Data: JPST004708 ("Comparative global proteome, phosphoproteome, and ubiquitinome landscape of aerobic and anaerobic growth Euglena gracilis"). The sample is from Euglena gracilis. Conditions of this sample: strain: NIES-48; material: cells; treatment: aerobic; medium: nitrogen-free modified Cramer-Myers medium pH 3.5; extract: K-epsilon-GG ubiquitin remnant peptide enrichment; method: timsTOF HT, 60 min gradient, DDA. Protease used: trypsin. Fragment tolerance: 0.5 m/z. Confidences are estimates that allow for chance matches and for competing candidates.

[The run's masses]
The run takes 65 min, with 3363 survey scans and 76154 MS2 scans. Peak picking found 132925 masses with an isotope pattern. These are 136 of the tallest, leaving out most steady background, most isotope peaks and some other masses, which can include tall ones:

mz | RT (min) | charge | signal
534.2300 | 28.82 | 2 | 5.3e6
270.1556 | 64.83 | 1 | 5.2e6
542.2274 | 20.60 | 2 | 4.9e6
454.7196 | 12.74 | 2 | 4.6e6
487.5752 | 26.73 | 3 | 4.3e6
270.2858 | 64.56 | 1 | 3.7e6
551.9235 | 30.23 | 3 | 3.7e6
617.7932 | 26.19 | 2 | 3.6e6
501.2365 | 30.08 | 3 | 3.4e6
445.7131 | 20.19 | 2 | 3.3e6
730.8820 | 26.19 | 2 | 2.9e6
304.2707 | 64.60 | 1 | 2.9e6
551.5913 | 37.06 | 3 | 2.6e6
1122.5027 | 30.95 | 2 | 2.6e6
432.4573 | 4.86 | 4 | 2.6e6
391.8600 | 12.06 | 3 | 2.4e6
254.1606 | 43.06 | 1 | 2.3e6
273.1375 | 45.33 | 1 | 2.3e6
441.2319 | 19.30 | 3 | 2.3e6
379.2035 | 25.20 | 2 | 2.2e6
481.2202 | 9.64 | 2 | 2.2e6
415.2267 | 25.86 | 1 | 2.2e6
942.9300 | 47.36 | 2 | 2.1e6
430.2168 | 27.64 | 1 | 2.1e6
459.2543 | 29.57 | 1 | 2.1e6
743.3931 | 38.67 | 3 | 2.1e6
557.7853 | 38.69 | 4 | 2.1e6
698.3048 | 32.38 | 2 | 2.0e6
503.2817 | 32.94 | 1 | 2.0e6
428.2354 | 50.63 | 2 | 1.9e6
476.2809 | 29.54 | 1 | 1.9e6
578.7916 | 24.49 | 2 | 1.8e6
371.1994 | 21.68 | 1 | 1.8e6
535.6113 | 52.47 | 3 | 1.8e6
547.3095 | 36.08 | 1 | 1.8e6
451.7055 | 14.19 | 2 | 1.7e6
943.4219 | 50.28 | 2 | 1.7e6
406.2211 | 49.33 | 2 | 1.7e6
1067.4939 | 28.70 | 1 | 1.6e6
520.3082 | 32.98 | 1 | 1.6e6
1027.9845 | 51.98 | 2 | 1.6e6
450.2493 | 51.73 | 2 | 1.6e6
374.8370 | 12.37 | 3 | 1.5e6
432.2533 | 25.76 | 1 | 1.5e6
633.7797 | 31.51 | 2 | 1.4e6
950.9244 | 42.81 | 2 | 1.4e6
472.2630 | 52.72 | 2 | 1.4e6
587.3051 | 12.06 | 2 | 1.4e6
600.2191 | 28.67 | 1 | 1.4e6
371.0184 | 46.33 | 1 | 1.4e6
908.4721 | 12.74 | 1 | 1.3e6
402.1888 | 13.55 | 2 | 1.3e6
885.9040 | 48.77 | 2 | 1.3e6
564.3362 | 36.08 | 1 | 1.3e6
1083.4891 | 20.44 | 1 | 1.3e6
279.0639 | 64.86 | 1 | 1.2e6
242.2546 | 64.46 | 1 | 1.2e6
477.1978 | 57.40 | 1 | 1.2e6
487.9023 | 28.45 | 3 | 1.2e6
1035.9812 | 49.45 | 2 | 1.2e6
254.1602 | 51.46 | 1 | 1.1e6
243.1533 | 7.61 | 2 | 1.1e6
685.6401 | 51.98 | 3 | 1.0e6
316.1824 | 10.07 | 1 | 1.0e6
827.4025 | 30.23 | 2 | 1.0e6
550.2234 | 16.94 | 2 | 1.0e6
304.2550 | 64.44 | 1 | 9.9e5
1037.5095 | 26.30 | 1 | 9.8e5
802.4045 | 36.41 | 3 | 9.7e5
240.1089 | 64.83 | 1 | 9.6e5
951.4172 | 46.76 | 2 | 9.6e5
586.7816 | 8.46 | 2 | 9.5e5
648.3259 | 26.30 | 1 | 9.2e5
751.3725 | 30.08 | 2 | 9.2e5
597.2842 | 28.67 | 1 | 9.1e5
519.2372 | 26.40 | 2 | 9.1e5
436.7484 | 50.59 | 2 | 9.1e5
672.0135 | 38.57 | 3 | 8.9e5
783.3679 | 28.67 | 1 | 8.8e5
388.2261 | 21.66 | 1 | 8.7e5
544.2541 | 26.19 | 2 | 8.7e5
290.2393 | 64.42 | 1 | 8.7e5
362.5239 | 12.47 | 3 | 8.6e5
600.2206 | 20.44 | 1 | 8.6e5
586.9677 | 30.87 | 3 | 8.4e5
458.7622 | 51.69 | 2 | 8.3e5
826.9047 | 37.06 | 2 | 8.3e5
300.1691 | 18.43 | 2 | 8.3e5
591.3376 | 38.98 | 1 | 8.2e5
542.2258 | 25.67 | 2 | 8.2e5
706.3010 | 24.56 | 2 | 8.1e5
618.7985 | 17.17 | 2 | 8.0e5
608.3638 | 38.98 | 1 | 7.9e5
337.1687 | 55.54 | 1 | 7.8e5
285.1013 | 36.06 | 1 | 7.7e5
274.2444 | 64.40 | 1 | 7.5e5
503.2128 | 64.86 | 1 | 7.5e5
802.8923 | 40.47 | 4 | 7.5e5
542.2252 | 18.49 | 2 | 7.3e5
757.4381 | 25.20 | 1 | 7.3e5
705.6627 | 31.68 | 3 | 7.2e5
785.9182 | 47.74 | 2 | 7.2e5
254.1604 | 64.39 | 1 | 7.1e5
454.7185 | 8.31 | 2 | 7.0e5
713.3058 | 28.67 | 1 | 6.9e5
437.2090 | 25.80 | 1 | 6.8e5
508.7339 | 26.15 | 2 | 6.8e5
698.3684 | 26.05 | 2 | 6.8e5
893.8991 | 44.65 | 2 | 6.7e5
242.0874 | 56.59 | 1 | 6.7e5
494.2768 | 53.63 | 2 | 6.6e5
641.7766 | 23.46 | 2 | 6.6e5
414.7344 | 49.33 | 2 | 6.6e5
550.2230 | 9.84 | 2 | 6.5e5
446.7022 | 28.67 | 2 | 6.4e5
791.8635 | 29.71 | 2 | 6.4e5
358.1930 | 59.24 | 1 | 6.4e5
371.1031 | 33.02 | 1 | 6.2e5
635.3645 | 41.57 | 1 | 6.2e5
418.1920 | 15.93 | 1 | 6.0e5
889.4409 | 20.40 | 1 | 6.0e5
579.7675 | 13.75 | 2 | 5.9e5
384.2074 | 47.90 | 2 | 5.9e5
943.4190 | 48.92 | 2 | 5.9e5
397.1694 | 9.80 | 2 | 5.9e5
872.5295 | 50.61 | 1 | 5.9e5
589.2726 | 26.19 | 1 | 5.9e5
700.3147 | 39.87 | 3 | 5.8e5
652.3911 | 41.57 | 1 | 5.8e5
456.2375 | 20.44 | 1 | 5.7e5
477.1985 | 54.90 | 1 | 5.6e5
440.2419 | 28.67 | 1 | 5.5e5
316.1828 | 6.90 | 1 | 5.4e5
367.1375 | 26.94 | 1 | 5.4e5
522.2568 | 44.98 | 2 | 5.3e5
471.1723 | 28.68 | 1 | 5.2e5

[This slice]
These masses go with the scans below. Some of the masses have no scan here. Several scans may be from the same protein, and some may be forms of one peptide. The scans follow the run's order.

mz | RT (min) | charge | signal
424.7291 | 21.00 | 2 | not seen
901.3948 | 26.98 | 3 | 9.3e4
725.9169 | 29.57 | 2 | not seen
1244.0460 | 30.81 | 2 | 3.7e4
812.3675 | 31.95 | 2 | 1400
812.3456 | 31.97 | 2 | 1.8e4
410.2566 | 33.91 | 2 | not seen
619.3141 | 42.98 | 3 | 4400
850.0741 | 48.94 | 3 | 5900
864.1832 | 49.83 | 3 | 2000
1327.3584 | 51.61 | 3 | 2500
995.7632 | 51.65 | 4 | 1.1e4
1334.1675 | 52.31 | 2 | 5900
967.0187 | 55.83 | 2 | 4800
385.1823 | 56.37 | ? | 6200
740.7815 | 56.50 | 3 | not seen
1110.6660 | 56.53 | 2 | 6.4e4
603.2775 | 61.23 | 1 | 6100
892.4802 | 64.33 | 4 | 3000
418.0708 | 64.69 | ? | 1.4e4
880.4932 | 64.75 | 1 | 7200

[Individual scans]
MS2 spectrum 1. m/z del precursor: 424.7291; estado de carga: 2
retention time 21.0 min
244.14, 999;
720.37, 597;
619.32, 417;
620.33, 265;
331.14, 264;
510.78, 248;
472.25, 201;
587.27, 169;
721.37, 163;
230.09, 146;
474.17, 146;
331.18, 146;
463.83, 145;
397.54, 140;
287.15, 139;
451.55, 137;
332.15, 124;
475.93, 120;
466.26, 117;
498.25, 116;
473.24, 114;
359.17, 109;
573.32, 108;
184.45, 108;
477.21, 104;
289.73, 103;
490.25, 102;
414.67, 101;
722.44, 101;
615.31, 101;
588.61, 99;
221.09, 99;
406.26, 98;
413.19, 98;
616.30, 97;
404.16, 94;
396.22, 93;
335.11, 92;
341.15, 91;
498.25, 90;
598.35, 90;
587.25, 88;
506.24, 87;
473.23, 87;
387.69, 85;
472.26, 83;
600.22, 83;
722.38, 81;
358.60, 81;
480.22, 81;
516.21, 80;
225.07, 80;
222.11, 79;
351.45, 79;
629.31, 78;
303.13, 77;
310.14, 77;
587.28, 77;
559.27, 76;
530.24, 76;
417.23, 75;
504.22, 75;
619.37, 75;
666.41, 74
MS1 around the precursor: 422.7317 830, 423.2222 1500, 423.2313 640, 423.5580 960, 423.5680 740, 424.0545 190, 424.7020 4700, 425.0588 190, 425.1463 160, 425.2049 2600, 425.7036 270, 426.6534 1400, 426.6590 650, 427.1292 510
Top candidate: GATFLDPK
How sure: firm
Protein: Oxygen-evolving enhancer protein 1, chloroplastic (PSBO, P46483, Euglena gracilis)
Fragment ions: b3 230.09 | y2 244.14 | y5++ 310.14 | y3-H2O 341.15 | y3 359.17 | y7++ 396.22 | y4 472.26 | b5 490.25 | b6-H2O 587.27 | y5 619.32 | y6 720.37 | y6 isotope 721.37

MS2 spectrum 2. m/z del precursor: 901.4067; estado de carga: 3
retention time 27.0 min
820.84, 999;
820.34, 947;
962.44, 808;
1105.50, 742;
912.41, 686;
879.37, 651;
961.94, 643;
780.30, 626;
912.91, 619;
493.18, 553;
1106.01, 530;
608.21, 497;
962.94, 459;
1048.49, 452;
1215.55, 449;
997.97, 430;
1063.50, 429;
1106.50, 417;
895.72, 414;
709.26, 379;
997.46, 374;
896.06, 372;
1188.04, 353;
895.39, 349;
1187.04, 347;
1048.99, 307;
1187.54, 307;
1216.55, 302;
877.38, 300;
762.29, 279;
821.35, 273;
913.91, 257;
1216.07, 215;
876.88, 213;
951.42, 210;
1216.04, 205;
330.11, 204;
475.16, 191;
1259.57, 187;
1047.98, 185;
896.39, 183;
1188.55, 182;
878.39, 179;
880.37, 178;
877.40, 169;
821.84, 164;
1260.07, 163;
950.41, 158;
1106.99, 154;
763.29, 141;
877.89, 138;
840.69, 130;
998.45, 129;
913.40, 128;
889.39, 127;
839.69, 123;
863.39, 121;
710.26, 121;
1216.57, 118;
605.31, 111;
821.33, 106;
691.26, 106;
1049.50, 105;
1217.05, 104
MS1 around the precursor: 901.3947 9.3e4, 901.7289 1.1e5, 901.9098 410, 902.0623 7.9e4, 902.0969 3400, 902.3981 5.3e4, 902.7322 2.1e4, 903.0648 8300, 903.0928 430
Top candidate: GGASGYDTAVALPASGDDEEYAKENSK
How sure: good
Protein: Oxygen-evolving enhancer protein 1, chloroplastic (PSBO, P46483, Euglena gracilis)
Fragment ions: b5 330.11 | b6-H2O 475.16 | b6 493.18 | y5 605.31 | b7 608.21 | b8-H2O 691.26 | b8 709.26 | b8 isotope 710.26 | b9-H2O 762.29 | b9-H2O isotope 763.29 | b9 780.30 | y15++ 820.84 | y25+++ 863.39 | y16++ 877.38 | b10 879.37 | b10 isotope 880.37 | parent-H2O+++ 895.72 | y17++ 912.41 | b11 950.41 | y8-NH3 951.42 | y18++ 962.44 | y19++ 997.97 | y20++ 1048.49 | b12 1063.50 | y21++ 1105.50 | y22++ 1187.04 | y23++ 1215.55 | y24++ 1259.57

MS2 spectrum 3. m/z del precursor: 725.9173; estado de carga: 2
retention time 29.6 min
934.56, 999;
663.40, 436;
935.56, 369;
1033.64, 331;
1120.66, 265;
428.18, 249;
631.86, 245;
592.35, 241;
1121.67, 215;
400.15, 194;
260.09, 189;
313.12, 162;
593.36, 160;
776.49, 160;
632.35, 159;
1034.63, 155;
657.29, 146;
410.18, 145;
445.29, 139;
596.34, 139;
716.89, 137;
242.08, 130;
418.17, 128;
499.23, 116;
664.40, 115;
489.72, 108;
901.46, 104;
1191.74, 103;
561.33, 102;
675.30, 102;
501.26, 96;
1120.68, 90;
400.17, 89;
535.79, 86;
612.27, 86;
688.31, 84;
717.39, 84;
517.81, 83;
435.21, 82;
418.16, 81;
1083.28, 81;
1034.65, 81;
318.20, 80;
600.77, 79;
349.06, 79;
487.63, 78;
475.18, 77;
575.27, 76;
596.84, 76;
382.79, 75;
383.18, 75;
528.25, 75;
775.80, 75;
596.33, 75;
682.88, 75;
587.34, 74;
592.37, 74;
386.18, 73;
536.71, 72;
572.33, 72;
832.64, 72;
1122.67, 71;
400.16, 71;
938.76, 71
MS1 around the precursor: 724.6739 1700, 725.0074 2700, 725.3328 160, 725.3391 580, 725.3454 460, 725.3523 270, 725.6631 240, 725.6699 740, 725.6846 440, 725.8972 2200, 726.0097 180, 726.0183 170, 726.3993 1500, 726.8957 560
Top candidate: STAASVGTIAFKVAK
How sure: firm
Protein: Oxygen-evolving enhancer protein 1, chloroplastic (PSBO, P46483, Euglena gracilis)
Fragment ions: b3-H2O 242.08 | b3 260.09 | b4-H2O 313.12 | b5-H2O 400.15 | b5 418.17 | y4 445.29 | b6-H2O 499.23 | y5-NH3 575.27 | y12-H2O++ 587.34 | y5 592.35 | y12++ 596.34 | y13++ 631.86 | b8-H2O 657.29 | y6 663.40 | y6 isotope 664.40 | b8 675.30 | parent-H2O++ 716.89 | y7 776.49 | y9 934.56 | y9 isotope 935.56 | y10 1033.64 | y10 isotope 1034.63 | y11 1120.66 | y12 1191.74

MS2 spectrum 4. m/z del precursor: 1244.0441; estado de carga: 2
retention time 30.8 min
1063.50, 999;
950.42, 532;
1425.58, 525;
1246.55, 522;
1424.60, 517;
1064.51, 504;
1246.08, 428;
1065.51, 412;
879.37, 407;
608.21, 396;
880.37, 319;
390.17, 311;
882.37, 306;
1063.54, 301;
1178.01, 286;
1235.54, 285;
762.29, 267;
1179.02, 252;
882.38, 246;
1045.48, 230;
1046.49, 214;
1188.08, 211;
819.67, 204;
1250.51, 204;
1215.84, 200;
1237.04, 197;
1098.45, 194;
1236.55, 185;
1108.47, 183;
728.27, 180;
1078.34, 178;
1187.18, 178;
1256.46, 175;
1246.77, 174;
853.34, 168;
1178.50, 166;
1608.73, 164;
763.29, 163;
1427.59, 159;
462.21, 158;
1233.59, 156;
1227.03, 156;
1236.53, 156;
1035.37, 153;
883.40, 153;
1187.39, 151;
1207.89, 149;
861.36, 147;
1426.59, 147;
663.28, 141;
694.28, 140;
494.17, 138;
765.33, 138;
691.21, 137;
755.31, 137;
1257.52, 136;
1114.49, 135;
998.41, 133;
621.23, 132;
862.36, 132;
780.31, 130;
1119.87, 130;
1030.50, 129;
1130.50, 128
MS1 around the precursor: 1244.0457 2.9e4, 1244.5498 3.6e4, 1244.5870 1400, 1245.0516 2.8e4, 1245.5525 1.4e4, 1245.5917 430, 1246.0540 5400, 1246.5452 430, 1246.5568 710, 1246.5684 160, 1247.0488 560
Compared with scan 2, this peptide measures about 215.12 Da lighter. The peaks in common include scan 2's b7, b9, b10, b11 and b12. Moved by the same mass: scan 2's y5 to 390.17 (y2 here).
Top candidate: GGASGYDTAVALPASGDDEEYAK(gg)E
How sure: firm
Protein: Oxygen-evolving enhancer protein 1, chloroplastic (PSBO, P46483, Euglena gracilis)
Fragment ions: y2 390.17 | b7 608.21 | b8-H2O 691.21 | b9-H2O 762.29 | b9-H2O isotope 763.29 | b9 780.31 | b10-H2O 861.36 | b10 879.37 | y6 882.37 | b11 950.42 | b12-H2O 1045.48 | b12 1063.50 | y22++ 1187.18 | y10 1256.46 | y10 isotope 1257.52 | y12 1424.60 | y12 isotope 1425.58 | y14 1608.73

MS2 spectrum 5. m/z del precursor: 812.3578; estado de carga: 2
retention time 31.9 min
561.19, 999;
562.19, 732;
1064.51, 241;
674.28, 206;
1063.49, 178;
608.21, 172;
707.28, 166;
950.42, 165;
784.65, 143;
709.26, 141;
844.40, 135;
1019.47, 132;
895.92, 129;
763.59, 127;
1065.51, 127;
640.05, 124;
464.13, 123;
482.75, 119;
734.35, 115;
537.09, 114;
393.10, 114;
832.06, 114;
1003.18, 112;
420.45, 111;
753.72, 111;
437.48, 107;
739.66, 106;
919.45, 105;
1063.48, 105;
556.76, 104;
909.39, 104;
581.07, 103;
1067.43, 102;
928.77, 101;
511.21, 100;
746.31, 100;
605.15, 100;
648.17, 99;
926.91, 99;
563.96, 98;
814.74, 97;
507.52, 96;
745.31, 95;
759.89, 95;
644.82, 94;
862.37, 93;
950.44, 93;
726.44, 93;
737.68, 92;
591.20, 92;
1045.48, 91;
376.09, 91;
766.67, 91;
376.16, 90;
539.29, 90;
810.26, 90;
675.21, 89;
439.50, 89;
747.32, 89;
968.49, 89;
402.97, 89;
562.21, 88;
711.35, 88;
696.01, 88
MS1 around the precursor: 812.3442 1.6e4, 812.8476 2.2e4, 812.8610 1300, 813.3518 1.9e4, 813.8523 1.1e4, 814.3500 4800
Against scan 2, this peptide measures about 1078.50 Da lighter. The peaks in common include scan 2's b7, b8, b11 and b12.
Top candidate: GGASGYDTAVALPASGDD
How sure: good
Protein: Oxygen-evolving enhancer protein 1, chloroplastic (PSBO, P46483, Euglena gracilis)
Fragment ions: y4 393.10 | y5 464.13 | y6 561.19 | b7 608.21 | y7 674.28 | y7 isotope 675.21 | b8 709.26 | y8 745.31 | y9 844.40 | b11 950.42 | b12-H2O 1045.48 | b12 1063.49

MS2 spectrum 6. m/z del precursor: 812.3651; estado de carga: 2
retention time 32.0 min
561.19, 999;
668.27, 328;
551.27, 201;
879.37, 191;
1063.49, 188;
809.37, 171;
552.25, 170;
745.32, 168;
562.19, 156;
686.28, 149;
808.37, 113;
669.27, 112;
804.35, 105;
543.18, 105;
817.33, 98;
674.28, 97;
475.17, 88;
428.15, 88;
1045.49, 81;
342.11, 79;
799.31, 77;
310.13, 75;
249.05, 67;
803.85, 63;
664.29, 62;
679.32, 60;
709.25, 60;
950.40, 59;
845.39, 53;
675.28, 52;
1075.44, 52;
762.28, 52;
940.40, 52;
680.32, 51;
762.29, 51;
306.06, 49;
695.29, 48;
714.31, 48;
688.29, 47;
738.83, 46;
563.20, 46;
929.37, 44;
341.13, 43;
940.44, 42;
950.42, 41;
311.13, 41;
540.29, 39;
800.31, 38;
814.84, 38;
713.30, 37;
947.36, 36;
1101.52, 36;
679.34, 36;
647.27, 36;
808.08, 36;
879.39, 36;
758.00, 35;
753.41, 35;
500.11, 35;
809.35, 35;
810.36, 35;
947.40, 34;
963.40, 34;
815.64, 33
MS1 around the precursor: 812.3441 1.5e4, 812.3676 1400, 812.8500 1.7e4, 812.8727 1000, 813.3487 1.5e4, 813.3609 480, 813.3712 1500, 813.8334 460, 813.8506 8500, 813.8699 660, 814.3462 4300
The same precursor as scan 5 and at about the same time. The peaks in common include scan 5's b8, b11, b12, y6, y7 and y8.
Top candidate: GGASGYDTAVALPASGDD
How sure: good
Protein: Oxygen-evolving enhancer protein 1, chloroplastic (PSBO, P46483, Euglena gracilis)
Fragment ions: y2 249.05 | y3 306.06 | b6-H2O 475.17 | y6-H2O 543.18 | y6 561.19 | y6 isotope 562.19 | y7 674.28 | y7 isotope 675.28 | b8 709.25 | y8 745.32 | b9-H2O 762.28 | b10 879.37 | b11 950.40 | b12-H2O 1045.49 | b12 1063.49

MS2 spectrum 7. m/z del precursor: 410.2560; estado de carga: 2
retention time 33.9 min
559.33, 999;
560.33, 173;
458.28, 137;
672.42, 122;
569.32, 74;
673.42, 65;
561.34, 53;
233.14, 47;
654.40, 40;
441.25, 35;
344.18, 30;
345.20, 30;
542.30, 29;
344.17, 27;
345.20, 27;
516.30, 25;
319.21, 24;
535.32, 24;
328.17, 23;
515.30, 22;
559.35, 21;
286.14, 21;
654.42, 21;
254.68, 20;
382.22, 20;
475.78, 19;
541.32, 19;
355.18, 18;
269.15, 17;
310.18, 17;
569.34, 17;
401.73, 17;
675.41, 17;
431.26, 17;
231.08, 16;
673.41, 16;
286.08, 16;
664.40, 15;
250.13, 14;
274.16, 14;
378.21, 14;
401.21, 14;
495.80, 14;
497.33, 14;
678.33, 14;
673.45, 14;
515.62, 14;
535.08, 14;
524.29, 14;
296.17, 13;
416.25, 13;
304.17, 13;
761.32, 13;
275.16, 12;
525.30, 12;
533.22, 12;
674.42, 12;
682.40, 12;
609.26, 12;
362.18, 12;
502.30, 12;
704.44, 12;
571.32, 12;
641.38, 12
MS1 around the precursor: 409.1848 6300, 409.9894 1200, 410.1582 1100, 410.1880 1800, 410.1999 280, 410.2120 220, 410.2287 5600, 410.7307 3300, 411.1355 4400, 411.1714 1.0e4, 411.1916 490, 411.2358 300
Top candidate: FLTLAVR
How sure: firm
Protein: Histone H2A (P40279, Euglena gracilis)
Fragment ions: a2 233.14 | b3-H2O 344.18 | y4-NH3 441.25 | y4 458.28 | y5-NH3 542.30 | y5 559.33 | y6-H2O 654.40 | y6 672.42 | y6 isotope 673.41

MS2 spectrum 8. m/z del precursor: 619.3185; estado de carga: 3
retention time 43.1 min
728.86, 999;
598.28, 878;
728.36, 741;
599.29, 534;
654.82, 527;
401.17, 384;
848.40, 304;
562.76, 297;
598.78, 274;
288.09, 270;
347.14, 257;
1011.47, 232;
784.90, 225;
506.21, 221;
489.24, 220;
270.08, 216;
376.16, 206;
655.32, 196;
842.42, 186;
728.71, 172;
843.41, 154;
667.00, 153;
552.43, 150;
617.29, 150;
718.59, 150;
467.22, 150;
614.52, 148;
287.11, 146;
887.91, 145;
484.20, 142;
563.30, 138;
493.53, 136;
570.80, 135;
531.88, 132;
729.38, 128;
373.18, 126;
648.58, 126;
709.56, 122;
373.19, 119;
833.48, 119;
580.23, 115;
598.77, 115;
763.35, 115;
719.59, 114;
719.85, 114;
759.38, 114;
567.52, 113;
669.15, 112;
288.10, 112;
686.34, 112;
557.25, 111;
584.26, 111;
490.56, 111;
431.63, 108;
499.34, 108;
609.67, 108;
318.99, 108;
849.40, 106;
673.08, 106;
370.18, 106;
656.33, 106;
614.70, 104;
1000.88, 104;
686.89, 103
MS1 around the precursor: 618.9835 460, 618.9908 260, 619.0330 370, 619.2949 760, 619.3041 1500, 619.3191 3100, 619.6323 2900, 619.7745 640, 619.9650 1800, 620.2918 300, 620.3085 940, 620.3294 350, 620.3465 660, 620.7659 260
Top candidate: ATDIFLAIYNIHHDGR
How sure: firm
Protein: Carotene hydroxylase (CYP97F2, A0A1Y1C3J7, Euglena gracilis)
Fragment ions: b3-H2O 270.08 | b3 288.09 | y3 347.14 | a4 373.18 | b4 401.17 | y4-NH3 467.22 | y4 484.20 | y8++ 506.21 | y9++ 562.76 | y10++ 598.28 | y11++ 654.82 | b12++ 686.89 | y12++ 728.86 | y13++ 784.90 | y14++ 842.42 | y7 848.40 | y7 isotope 849.40 | y8 1011.47

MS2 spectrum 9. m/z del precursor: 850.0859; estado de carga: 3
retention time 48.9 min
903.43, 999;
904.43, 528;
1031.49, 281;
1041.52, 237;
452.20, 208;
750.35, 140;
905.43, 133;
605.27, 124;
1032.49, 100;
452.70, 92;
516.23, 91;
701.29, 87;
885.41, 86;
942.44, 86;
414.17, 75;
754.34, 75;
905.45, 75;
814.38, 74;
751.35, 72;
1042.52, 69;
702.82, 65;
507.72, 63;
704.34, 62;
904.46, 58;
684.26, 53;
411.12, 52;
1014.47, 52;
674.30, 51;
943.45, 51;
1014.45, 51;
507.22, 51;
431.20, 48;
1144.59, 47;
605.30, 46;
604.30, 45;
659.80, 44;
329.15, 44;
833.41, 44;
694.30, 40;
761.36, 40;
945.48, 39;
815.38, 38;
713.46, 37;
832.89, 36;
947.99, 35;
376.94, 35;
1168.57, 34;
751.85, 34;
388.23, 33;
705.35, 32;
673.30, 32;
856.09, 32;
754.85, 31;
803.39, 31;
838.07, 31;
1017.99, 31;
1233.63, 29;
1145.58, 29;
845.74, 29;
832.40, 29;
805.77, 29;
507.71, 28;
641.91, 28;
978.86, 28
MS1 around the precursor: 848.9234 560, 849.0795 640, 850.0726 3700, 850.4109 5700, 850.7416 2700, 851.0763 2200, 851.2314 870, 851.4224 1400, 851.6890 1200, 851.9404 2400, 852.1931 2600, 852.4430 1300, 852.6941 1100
Top candidate: VNAETGEIAGVFESIQPSDTDLGAK
How sure: firm
Protein: Oxygen-evolving enhancer protein 1, chloroplastic (PSBO, P46483, Euglena gracilis)
Fragment ions: y4 388.23 | b4 414.17 | y9++ 452.20 | y10++ 516.23 | y6 604.30 | b7-NH3 684.26 | b7 701.29 | b14++ 702.82 | b15-H2O++ 750.35 | y14++ 754.34 | b8 814.38 | b8 isotope 815.38 | y16++ 832.40 | b9 885.41 | y9 903.43 | y9 isotope 904.43 | b10 942.44 | b10 isotope 943.45 | y10 1031.49 | y10 isotope 1032.49 | b11 1041.52 | b11 isotope 1042.52 | y11 1144.59 | y11 isotope 1145.58

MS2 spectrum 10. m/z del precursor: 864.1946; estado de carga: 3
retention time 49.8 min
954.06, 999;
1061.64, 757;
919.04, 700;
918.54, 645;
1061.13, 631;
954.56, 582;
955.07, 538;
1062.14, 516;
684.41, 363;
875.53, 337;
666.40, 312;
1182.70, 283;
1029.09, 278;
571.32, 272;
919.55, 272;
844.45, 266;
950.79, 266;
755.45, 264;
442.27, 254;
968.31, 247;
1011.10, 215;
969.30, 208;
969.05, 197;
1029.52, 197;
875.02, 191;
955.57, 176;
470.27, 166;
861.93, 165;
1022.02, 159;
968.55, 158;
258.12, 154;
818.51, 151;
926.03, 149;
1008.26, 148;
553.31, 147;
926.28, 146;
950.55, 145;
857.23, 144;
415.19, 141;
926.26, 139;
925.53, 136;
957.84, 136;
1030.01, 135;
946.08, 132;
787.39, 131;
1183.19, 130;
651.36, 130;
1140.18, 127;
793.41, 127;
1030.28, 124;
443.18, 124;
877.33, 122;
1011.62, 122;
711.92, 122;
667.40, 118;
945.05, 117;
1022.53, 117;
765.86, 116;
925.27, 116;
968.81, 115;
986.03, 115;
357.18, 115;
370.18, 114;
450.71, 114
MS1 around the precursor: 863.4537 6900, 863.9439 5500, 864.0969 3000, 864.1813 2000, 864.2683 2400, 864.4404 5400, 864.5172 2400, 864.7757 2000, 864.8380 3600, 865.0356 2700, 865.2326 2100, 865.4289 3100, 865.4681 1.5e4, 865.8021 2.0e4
Top candidate: LLSGVTIASGGVLPNIQQVLLK(gg)KK
How sure: tentative
Also possible: LLSGVTIASGGVLPNIQQVLLKK(gg)K [tentative]
Protein: Histone H2A (P40279, Euglena gracilis)
Fragment ions, assuming the first: y2-NH3 258.12 | b5 470.27 | b6-H2O 553.31 | b6 571.32 | b7-H2O 666.40 | b7-H2O isotope 667.40 | b7 684.41 | b8 755.45 | y13++ 818.51 | y15++ or b18++ 875.02 | y16++ 919.04 | y17++ 954.06 | y18++ 1011.10 | y19++ 1061.64 | y22++ 1182.70

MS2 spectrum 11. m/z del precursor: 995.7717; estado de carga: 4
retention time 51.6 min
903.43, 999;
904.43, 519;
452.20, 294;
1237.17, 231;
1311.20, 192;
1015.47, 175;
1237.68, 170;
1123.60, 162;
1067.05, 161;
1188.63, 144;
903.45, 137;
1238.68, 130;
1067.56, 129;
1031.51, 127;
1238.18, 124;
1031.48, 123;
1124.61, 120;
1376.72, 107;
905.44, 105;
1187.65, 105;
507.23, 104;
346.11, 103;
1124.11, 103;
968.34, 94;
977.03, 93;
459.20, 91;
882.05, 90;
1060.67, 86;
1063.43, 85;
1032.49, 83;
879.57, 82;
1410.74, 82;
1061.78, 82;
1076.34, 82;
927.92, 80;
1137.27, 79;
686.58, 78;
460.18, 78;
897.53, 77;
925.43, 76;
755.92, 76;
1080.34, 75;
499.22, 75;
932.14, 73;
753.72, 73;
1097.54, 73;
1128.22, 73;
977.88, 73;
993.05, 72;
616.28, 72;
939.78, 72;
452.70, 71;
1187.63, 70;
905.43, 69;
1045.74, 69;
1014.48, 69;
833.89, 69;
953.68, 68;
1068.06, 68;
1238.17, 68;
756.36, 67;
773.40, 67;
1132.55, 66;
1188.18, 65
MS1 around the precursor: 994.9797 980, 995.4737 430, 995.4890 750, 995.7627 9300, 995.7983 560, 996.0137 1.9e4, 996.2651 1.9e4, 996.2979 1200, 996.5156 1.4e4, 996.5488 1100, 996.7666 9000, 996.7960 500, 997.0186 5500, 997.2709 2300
Relative to scan 9, the neutral mass is about 1431.82 Da heavier. The peaks in common include scan 9's y9, y9++ and y10.
Top candidate: STAASVGTIAFKVAKVNAETGEIAGVFESIQPSDTDLGAK
How sure: good
Protein: Oxygen-evolving enhancer protein 1, chloroplastic (PSBO, P46483, Euglena gracilis)
Fragment ions: y9++ 452.20 | b6-H2O 499.22 | y12++ 616.28 | y9 903.43 | y10-NH3 1014.48 | y10 1031.51 | y10 isotope 1032.49 | b22++ 1067.05 | b23++ or y22-H2O++ 1123.60 | y22++ 1132.55 | b25++ 1187.65 | y35+++ 1188.63 | b26++ 1237.17 | b27++ 1311.20

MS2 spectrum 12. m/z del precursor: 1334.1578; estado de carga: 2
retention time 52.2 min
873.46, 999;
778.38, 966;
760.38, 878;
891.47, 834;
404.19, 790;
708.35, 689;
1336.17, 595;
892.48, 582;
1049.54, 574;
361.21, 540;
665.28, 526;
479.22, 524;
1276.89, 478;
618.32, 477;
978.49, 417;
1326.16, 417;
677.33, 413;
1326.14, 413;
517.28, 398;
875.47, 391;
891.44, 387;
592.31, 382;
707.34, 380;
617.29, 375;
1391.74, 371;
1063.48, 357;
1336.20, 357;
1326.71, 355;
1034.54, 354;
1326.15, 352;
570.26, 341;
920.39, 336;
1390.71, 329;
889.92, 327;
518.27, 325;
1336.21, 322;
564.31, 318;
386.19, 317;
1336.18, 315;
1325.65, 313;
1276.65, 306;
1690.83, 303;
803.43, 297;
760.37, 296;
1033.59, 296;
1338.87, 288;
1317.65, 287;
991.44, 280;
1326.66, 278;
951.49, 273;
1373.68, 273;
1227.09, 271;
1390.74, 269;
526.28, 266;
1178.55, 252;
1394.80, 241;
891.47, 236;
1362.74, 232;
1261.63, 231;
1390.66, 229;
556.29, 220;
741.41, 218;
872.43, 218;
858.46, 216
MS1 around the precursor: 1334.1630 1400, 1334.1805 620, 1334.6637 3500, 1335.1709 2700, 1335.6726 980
Top candidate: LTYTLDAISADLNVGGDGSWTIQEK
How sure: firm
Protein: Oxygen-evolving enhancer protein 1, chloroplastic (PSBO, P46483, Euglena gracilis)
Fragment ions: y3 404.19 | b4 479.22 | y4 517.28 | a5 564.31 | b5 592.31 | y5 618.32 | b6 707.34 | b7-H2O 760.38 | b7 778.38 | b8-H2O 873.46 | y7 or b8 891.44 | b9 978.49 | b10 1049.54 | y9 1063.48 | y23++ 1227.09 | y12 1276.65 | b13-H2O 1373.68 | y13 1390.71 | b13 1391.74

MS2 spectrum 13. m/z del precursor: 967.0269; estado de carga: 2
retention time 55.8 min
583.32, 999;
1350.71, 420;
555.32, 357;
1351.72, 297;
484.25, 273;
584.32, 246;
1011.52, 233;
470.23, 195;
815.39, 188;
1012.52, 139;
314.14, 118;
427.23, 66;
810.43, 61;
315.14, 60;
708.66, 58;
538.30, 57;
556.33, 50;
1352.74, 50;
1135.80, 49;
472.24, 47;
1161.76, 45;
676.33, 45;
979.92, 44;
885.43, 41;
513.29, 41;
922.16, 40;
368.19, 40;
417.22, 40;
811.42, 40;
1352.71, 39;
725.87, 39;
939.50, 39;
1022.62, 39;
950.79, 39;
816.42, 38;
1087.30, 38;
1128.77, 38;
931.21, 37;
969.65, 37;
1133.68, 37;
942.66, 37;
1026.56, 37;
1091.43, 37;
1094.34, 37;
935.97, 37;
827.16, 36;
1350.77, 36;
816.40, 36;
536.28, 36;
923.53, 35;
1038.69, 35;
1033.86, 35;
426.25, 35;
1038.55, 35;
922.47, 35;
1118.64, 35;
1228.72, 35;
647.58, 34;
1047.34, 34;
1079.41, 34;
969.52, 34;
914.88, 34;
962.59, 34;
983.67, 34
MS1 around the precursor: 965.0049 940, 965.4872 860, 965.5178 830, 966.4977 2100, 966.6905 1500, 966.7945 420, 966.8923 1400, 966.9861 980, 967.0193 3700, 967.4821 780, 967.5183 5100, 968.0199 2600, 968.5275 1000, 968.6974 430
Top candidate: LAELGVPELPVPWDEIR
How sure: firm
Protein: Ascorbate peroxidase (apx, Q8LP26, Euglena gracilis)
Fragment ions: b3 314.14 | y3 417.22 | b4 427.23 | b5 484.25 | a6 555.32 | b6 583.32 | b6 isotope 584.32 | y14++ 810.43 | y6 815.39 | y6 isotope 816.40 | b9 922.47 | y8 1011.52 | y8 isotope 1012.52 | b11 1118.64 | y11 1350.71

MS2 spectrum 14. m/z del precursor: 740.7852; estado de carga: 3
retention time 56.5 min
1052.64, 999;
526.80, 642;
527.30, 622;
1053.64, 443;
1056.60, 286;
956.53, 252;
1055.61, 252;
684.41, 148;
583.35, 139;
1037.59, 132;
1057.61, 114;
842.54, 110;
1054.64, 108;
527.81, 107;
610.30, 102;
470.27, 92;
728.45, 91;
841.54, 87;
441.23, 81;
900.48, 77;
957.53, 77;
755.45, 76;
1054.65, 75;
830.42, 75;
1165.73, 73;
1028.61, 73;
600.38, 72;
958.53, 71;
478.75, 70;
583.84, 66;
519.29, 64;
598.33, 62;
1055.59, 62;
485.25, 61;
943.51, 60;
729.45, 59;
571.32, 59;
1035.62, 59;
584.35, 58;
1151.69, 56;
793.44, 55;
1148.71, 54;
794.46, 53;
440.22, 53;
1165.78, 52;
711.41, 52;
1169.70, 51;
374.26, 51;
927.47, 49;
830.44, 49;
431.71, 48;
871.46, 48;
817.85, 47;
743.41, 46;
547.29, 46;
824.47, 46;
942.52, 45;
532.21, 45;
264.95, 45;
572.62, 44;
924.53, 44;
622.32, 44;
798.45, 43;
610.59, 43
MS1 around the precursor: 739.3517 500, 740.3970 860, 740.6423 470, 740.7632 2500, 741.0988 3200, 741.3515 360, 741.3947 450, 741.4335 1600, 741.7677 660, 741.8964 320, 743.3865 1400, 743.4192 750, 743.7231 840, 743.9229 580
Top candidate: LLSGVTIASGGVLPNIQQVLLK
How sure: firm
Protein: Histone H2A (P40279, Euglena gracilis)
Fragment ions: b5 470.27 | y9++ 526.80 | b6 571.32 | y5-NH3 or y10++ 583.35 | y5 600.38 | b7 684.41 | y6-NH3 711.41 | y6 728.45 | b8 755.45 | y7 841.54 | b9 842.54 | b19++ 924.53 | b11 956.53 | b11 isotope 957.53 | b21-H2O++ 1028.61 | y9-NH3 1035.62 | b21++ or b12-H2O 1037.59 | y9 1052.64 | y9 isotope 1053.64 | b12 1055.61 | y10-NH3 1148.71 | y10 1165.73

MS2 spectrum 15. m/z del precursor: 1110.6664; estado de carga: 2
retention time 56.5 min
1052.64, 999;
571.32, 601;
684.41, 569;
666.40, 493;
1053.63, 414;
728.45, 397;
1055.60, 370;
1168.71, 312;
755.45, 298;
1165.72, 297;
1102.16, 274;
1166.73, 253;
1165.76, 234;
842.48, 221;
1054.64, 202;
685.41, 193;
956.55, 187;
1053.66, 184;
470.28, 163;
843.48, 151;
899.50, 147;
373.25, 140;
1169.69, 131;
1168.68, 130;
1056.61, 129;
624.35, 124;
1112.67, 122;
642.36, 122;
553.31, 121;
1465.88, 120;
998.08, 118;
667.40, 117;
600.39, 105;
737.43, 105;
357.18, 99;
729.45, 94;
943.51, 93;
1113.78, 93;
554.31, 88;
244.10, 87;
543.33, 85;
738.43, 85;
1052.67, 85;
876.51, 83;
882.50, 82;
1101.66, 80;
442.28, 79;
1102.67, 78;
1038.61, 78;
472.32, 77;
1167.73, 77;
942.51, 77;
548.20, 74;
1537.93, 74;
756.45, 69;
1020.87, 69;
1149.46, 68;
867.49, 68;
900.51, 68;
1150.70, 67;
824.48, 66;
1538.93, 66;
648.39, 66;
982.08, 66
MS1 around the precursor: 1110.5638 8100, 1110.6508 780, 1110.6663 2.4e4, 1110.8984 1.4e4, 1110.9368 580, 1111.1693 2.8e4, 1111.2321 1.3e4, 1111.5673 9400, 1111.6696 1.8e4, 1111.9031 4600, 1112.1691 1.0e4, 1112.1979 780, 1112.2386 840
Same neutral mass as scan 14, in a different charge state and at about the same time. The peaks in common include scan 14's b8, b9, b11, b12, y5, y6, y9 and y10.
Top candidate: LLSGVTIASGGVLPNIQQVLLK
How sure: firm
Protein: Histone H2A (P40279, Euglena gracilis)
Fragment ions: y3 373.25 | a5 442.28 | b5 470.28 | y4 472.32 | a6 543.33 | b6-H2O 553.31 | b6 571.32 | y5 600.39 | b7-H2O 666.40 | b7-H2O isotope 667.40 | b7 684.41 | b7 isotope 685.41 | y6 728.45 | y6 isotope 729.45 | b8-H2O 737.43 | b8 755.45 | b8 isotope 756.45 | b9 842.48 | b9 isotope 843.48 | y17++ 876.51 | b10-NH3 882.50 | b10 899.50 | b10 isotope 900.51 | b11 956.55 | y20++ 998.08 | b12-NH3 1038.61 | y9 1052.64 | b12 1055.60 | b12 isotope 1056.61 | parent-H2O++ 1101.66 | y10 1165.72 | b13 1168.71 | b13 isotope 1169.69 | y14 1465.88

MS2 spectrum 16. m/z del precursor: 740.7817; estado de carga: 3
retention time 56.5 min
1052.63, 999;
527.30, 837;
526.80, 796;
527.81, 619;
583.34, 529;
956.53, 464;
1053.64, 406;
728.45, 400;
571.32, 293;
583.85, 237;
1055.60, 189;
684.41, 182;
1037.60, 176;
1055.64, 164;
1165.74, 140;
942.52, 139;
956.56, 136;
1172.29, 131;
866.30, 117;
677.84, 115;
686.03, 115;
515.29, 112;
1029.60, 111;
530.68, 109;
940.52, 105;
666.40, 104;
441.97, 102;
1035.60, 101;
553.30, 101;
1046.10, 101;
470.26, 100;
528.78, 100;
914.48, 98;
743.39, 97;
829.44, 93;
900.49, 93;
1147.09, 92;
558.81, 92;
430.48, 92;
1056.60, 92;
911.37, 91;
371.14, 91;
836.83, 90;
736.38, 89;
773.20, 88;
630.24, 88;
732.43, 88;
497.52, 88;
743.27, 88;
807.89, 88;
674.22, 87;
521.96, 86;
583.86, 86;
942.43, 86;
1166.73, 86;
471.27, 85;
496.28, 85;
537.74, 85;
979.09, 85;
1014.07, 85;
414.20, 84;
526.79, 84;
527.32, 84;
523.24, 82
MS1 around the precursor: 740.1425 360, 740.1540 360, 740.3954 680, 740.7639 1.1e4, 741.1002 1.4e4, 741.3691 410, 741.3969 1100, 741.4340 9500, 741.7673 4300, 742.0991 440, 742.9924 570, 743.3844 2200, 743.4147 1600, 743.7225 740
Same neutral mass as scan 15, in a different charge state and at about the same time. Recurring here: scan 15's b5, b6, b7, b11, b12, y6, y9 and y10.
Top candidate: LLSGVTIASGGVLPNIQQVLLK
How sure: good
Protein: Histone H2A (P40279, Euglena gracilis)
Fragment ions: b4 371.14 | b5 470.26 | y9++ 527.30 | b6-H2O 553.30 | b6 571.32 | y10++ or y5-NH3 583.34 | b7-H2O 666.40 | b7 684.41 | y6 728.45 | b11 956.53 | y9-NH3 1035.60 | b21++ or b12-H2O 1037.60 | y9 1052.63 | y9 isotope 1053.64 | b12 1055.60 | y10 1165.74 | y10 isotope 1166.73

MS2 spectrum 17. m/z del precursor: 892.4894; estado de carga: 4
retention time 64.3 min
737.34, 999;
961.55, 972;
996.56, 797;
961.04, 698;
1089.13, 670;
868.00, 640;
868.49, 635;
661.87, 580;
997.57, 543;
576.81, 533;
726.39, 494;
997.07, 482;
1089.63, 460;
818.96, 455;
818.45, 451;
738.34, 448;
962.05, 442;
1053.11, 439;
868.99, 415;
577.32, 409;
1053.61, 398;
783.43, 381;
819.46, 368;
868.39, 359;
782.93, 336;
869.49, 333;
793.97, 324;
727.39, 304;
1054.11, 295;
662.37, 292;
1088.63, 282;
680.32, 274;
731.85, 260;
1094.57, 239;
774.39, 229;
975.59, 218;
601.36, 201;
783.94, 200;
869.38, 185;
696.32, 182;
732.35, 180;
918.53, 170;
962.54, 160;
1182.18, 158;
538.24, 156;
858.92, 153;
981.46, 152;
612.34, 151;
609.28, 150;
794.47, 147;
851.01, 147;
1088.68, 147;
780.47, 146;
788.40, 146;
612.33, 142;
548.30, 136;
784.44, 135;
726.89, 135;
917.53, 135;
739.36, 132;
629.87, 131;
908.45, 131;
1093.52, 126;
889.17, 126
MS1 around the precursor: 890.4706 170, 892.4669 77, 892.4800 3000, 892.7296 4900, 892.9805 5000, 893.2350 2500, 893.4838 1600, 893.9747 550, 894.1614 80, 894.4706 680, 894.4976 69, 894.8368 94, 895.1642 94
Top candidate: EKYPTVSTADLWALASVVAIEVAGGPVIPFRPGR
How sure: good
Protein: Ascorbate peroxidase (apx, Q8LP26, Euglena gracilis)
Fragment ions: b5-H2O 601.36 | y18+++ or y12++ 612.33 | b12++ 696.32 | y22+++ or y14++ 726.39 | b13++ 731.85 | y17++ 868.00 | y19++ 961.55 | y20++ 996.56 | y21++ 1053.11 | y22++ 1089.13

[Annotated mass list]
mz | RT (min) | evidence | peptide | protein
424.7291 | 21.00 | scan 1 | GATFLDPK | PSBO
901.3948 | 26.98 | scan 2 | GGASGYDTAVALPASGDDEEYAKENSK | PSBO
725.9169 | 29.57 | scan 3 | STAASVGTIAFKVAK | PSBO
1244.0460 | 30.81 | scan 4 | GGASGYDTAVALPASGDDEEYAK(gg)E | PSBO
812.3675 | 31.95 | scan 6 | GGASGYDTAVALPASGDD | PSBO
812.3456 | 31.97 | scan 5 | GGASGYDTAVALPASGDD | PSBO
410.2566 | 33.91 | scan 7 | FLTLAVR | Histone H2A (P40279)
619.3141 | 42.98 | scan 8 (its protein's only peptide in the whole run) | ATDIFLAIYNIHHDGR | CYP97F2 (rests on one peptide)
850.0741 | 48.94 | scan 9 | VNAETGEIAGVFESIQPSDTDLGAK | PSBO
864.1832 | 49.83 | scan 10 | LLSGVTIASGGVLPNIQQVLLK(gg)KK (site uncertain) | Histone H2A (P40279)
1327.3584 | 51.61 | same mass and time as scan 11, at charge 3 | STAASVGTIAFKVAKVNAETGEIAGVFESIQPSDTDLGAK | PSBO
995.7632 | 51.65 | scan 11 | STAASVGTIAFKVAKVNAETGEIAGVFESIQPSDTDLGAK | PSBO
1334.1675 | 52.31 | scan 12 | LTYTLDAISADLNVGGDGSWTIQEK | PSBO
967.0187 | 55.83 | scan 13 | LAELGVPELPVPWDEIR | apx
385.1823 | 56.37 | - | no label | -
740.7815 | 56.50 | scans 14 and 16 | LLSGVTIASGGVLPNIQQVLLK | Histone H2A (P40279)
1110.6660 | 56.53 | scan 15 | LLSGVTIASGGVLPNIQQVLLK | Histone H2A (P40279)
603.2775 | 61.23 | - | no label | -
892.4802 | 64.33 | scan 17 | EKYPTVSTADLWALASVVAIEVAGGPVIPFRPGR | apx
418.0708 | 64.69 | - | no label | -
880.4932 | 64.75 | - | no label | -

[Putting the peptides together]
- Scans 1, 2, 3, 4, 5, 6, 9, 11 and 12: 8 peptides of Oxygen-evolving enhancer protein 1, chloroplastic (PSBO, P46483, Euglena gracilis). These scans cover residues 172-196, 243-250 and 253-319 of its 338 residues.
- Scans 7, 10, 14, 15 and 16: 3 peptides of Histone H2A (P40279, Euglena gracilis). These scans cover residues 97-103 and 111-134 of its 136 residues.
- Scans 13 and 17: 2 peptides of Ascorbate peroxidase (apx, Q8LP26, Euglena gracilis). These scans cover residues 204-237 and 378-394 of its 649 residues.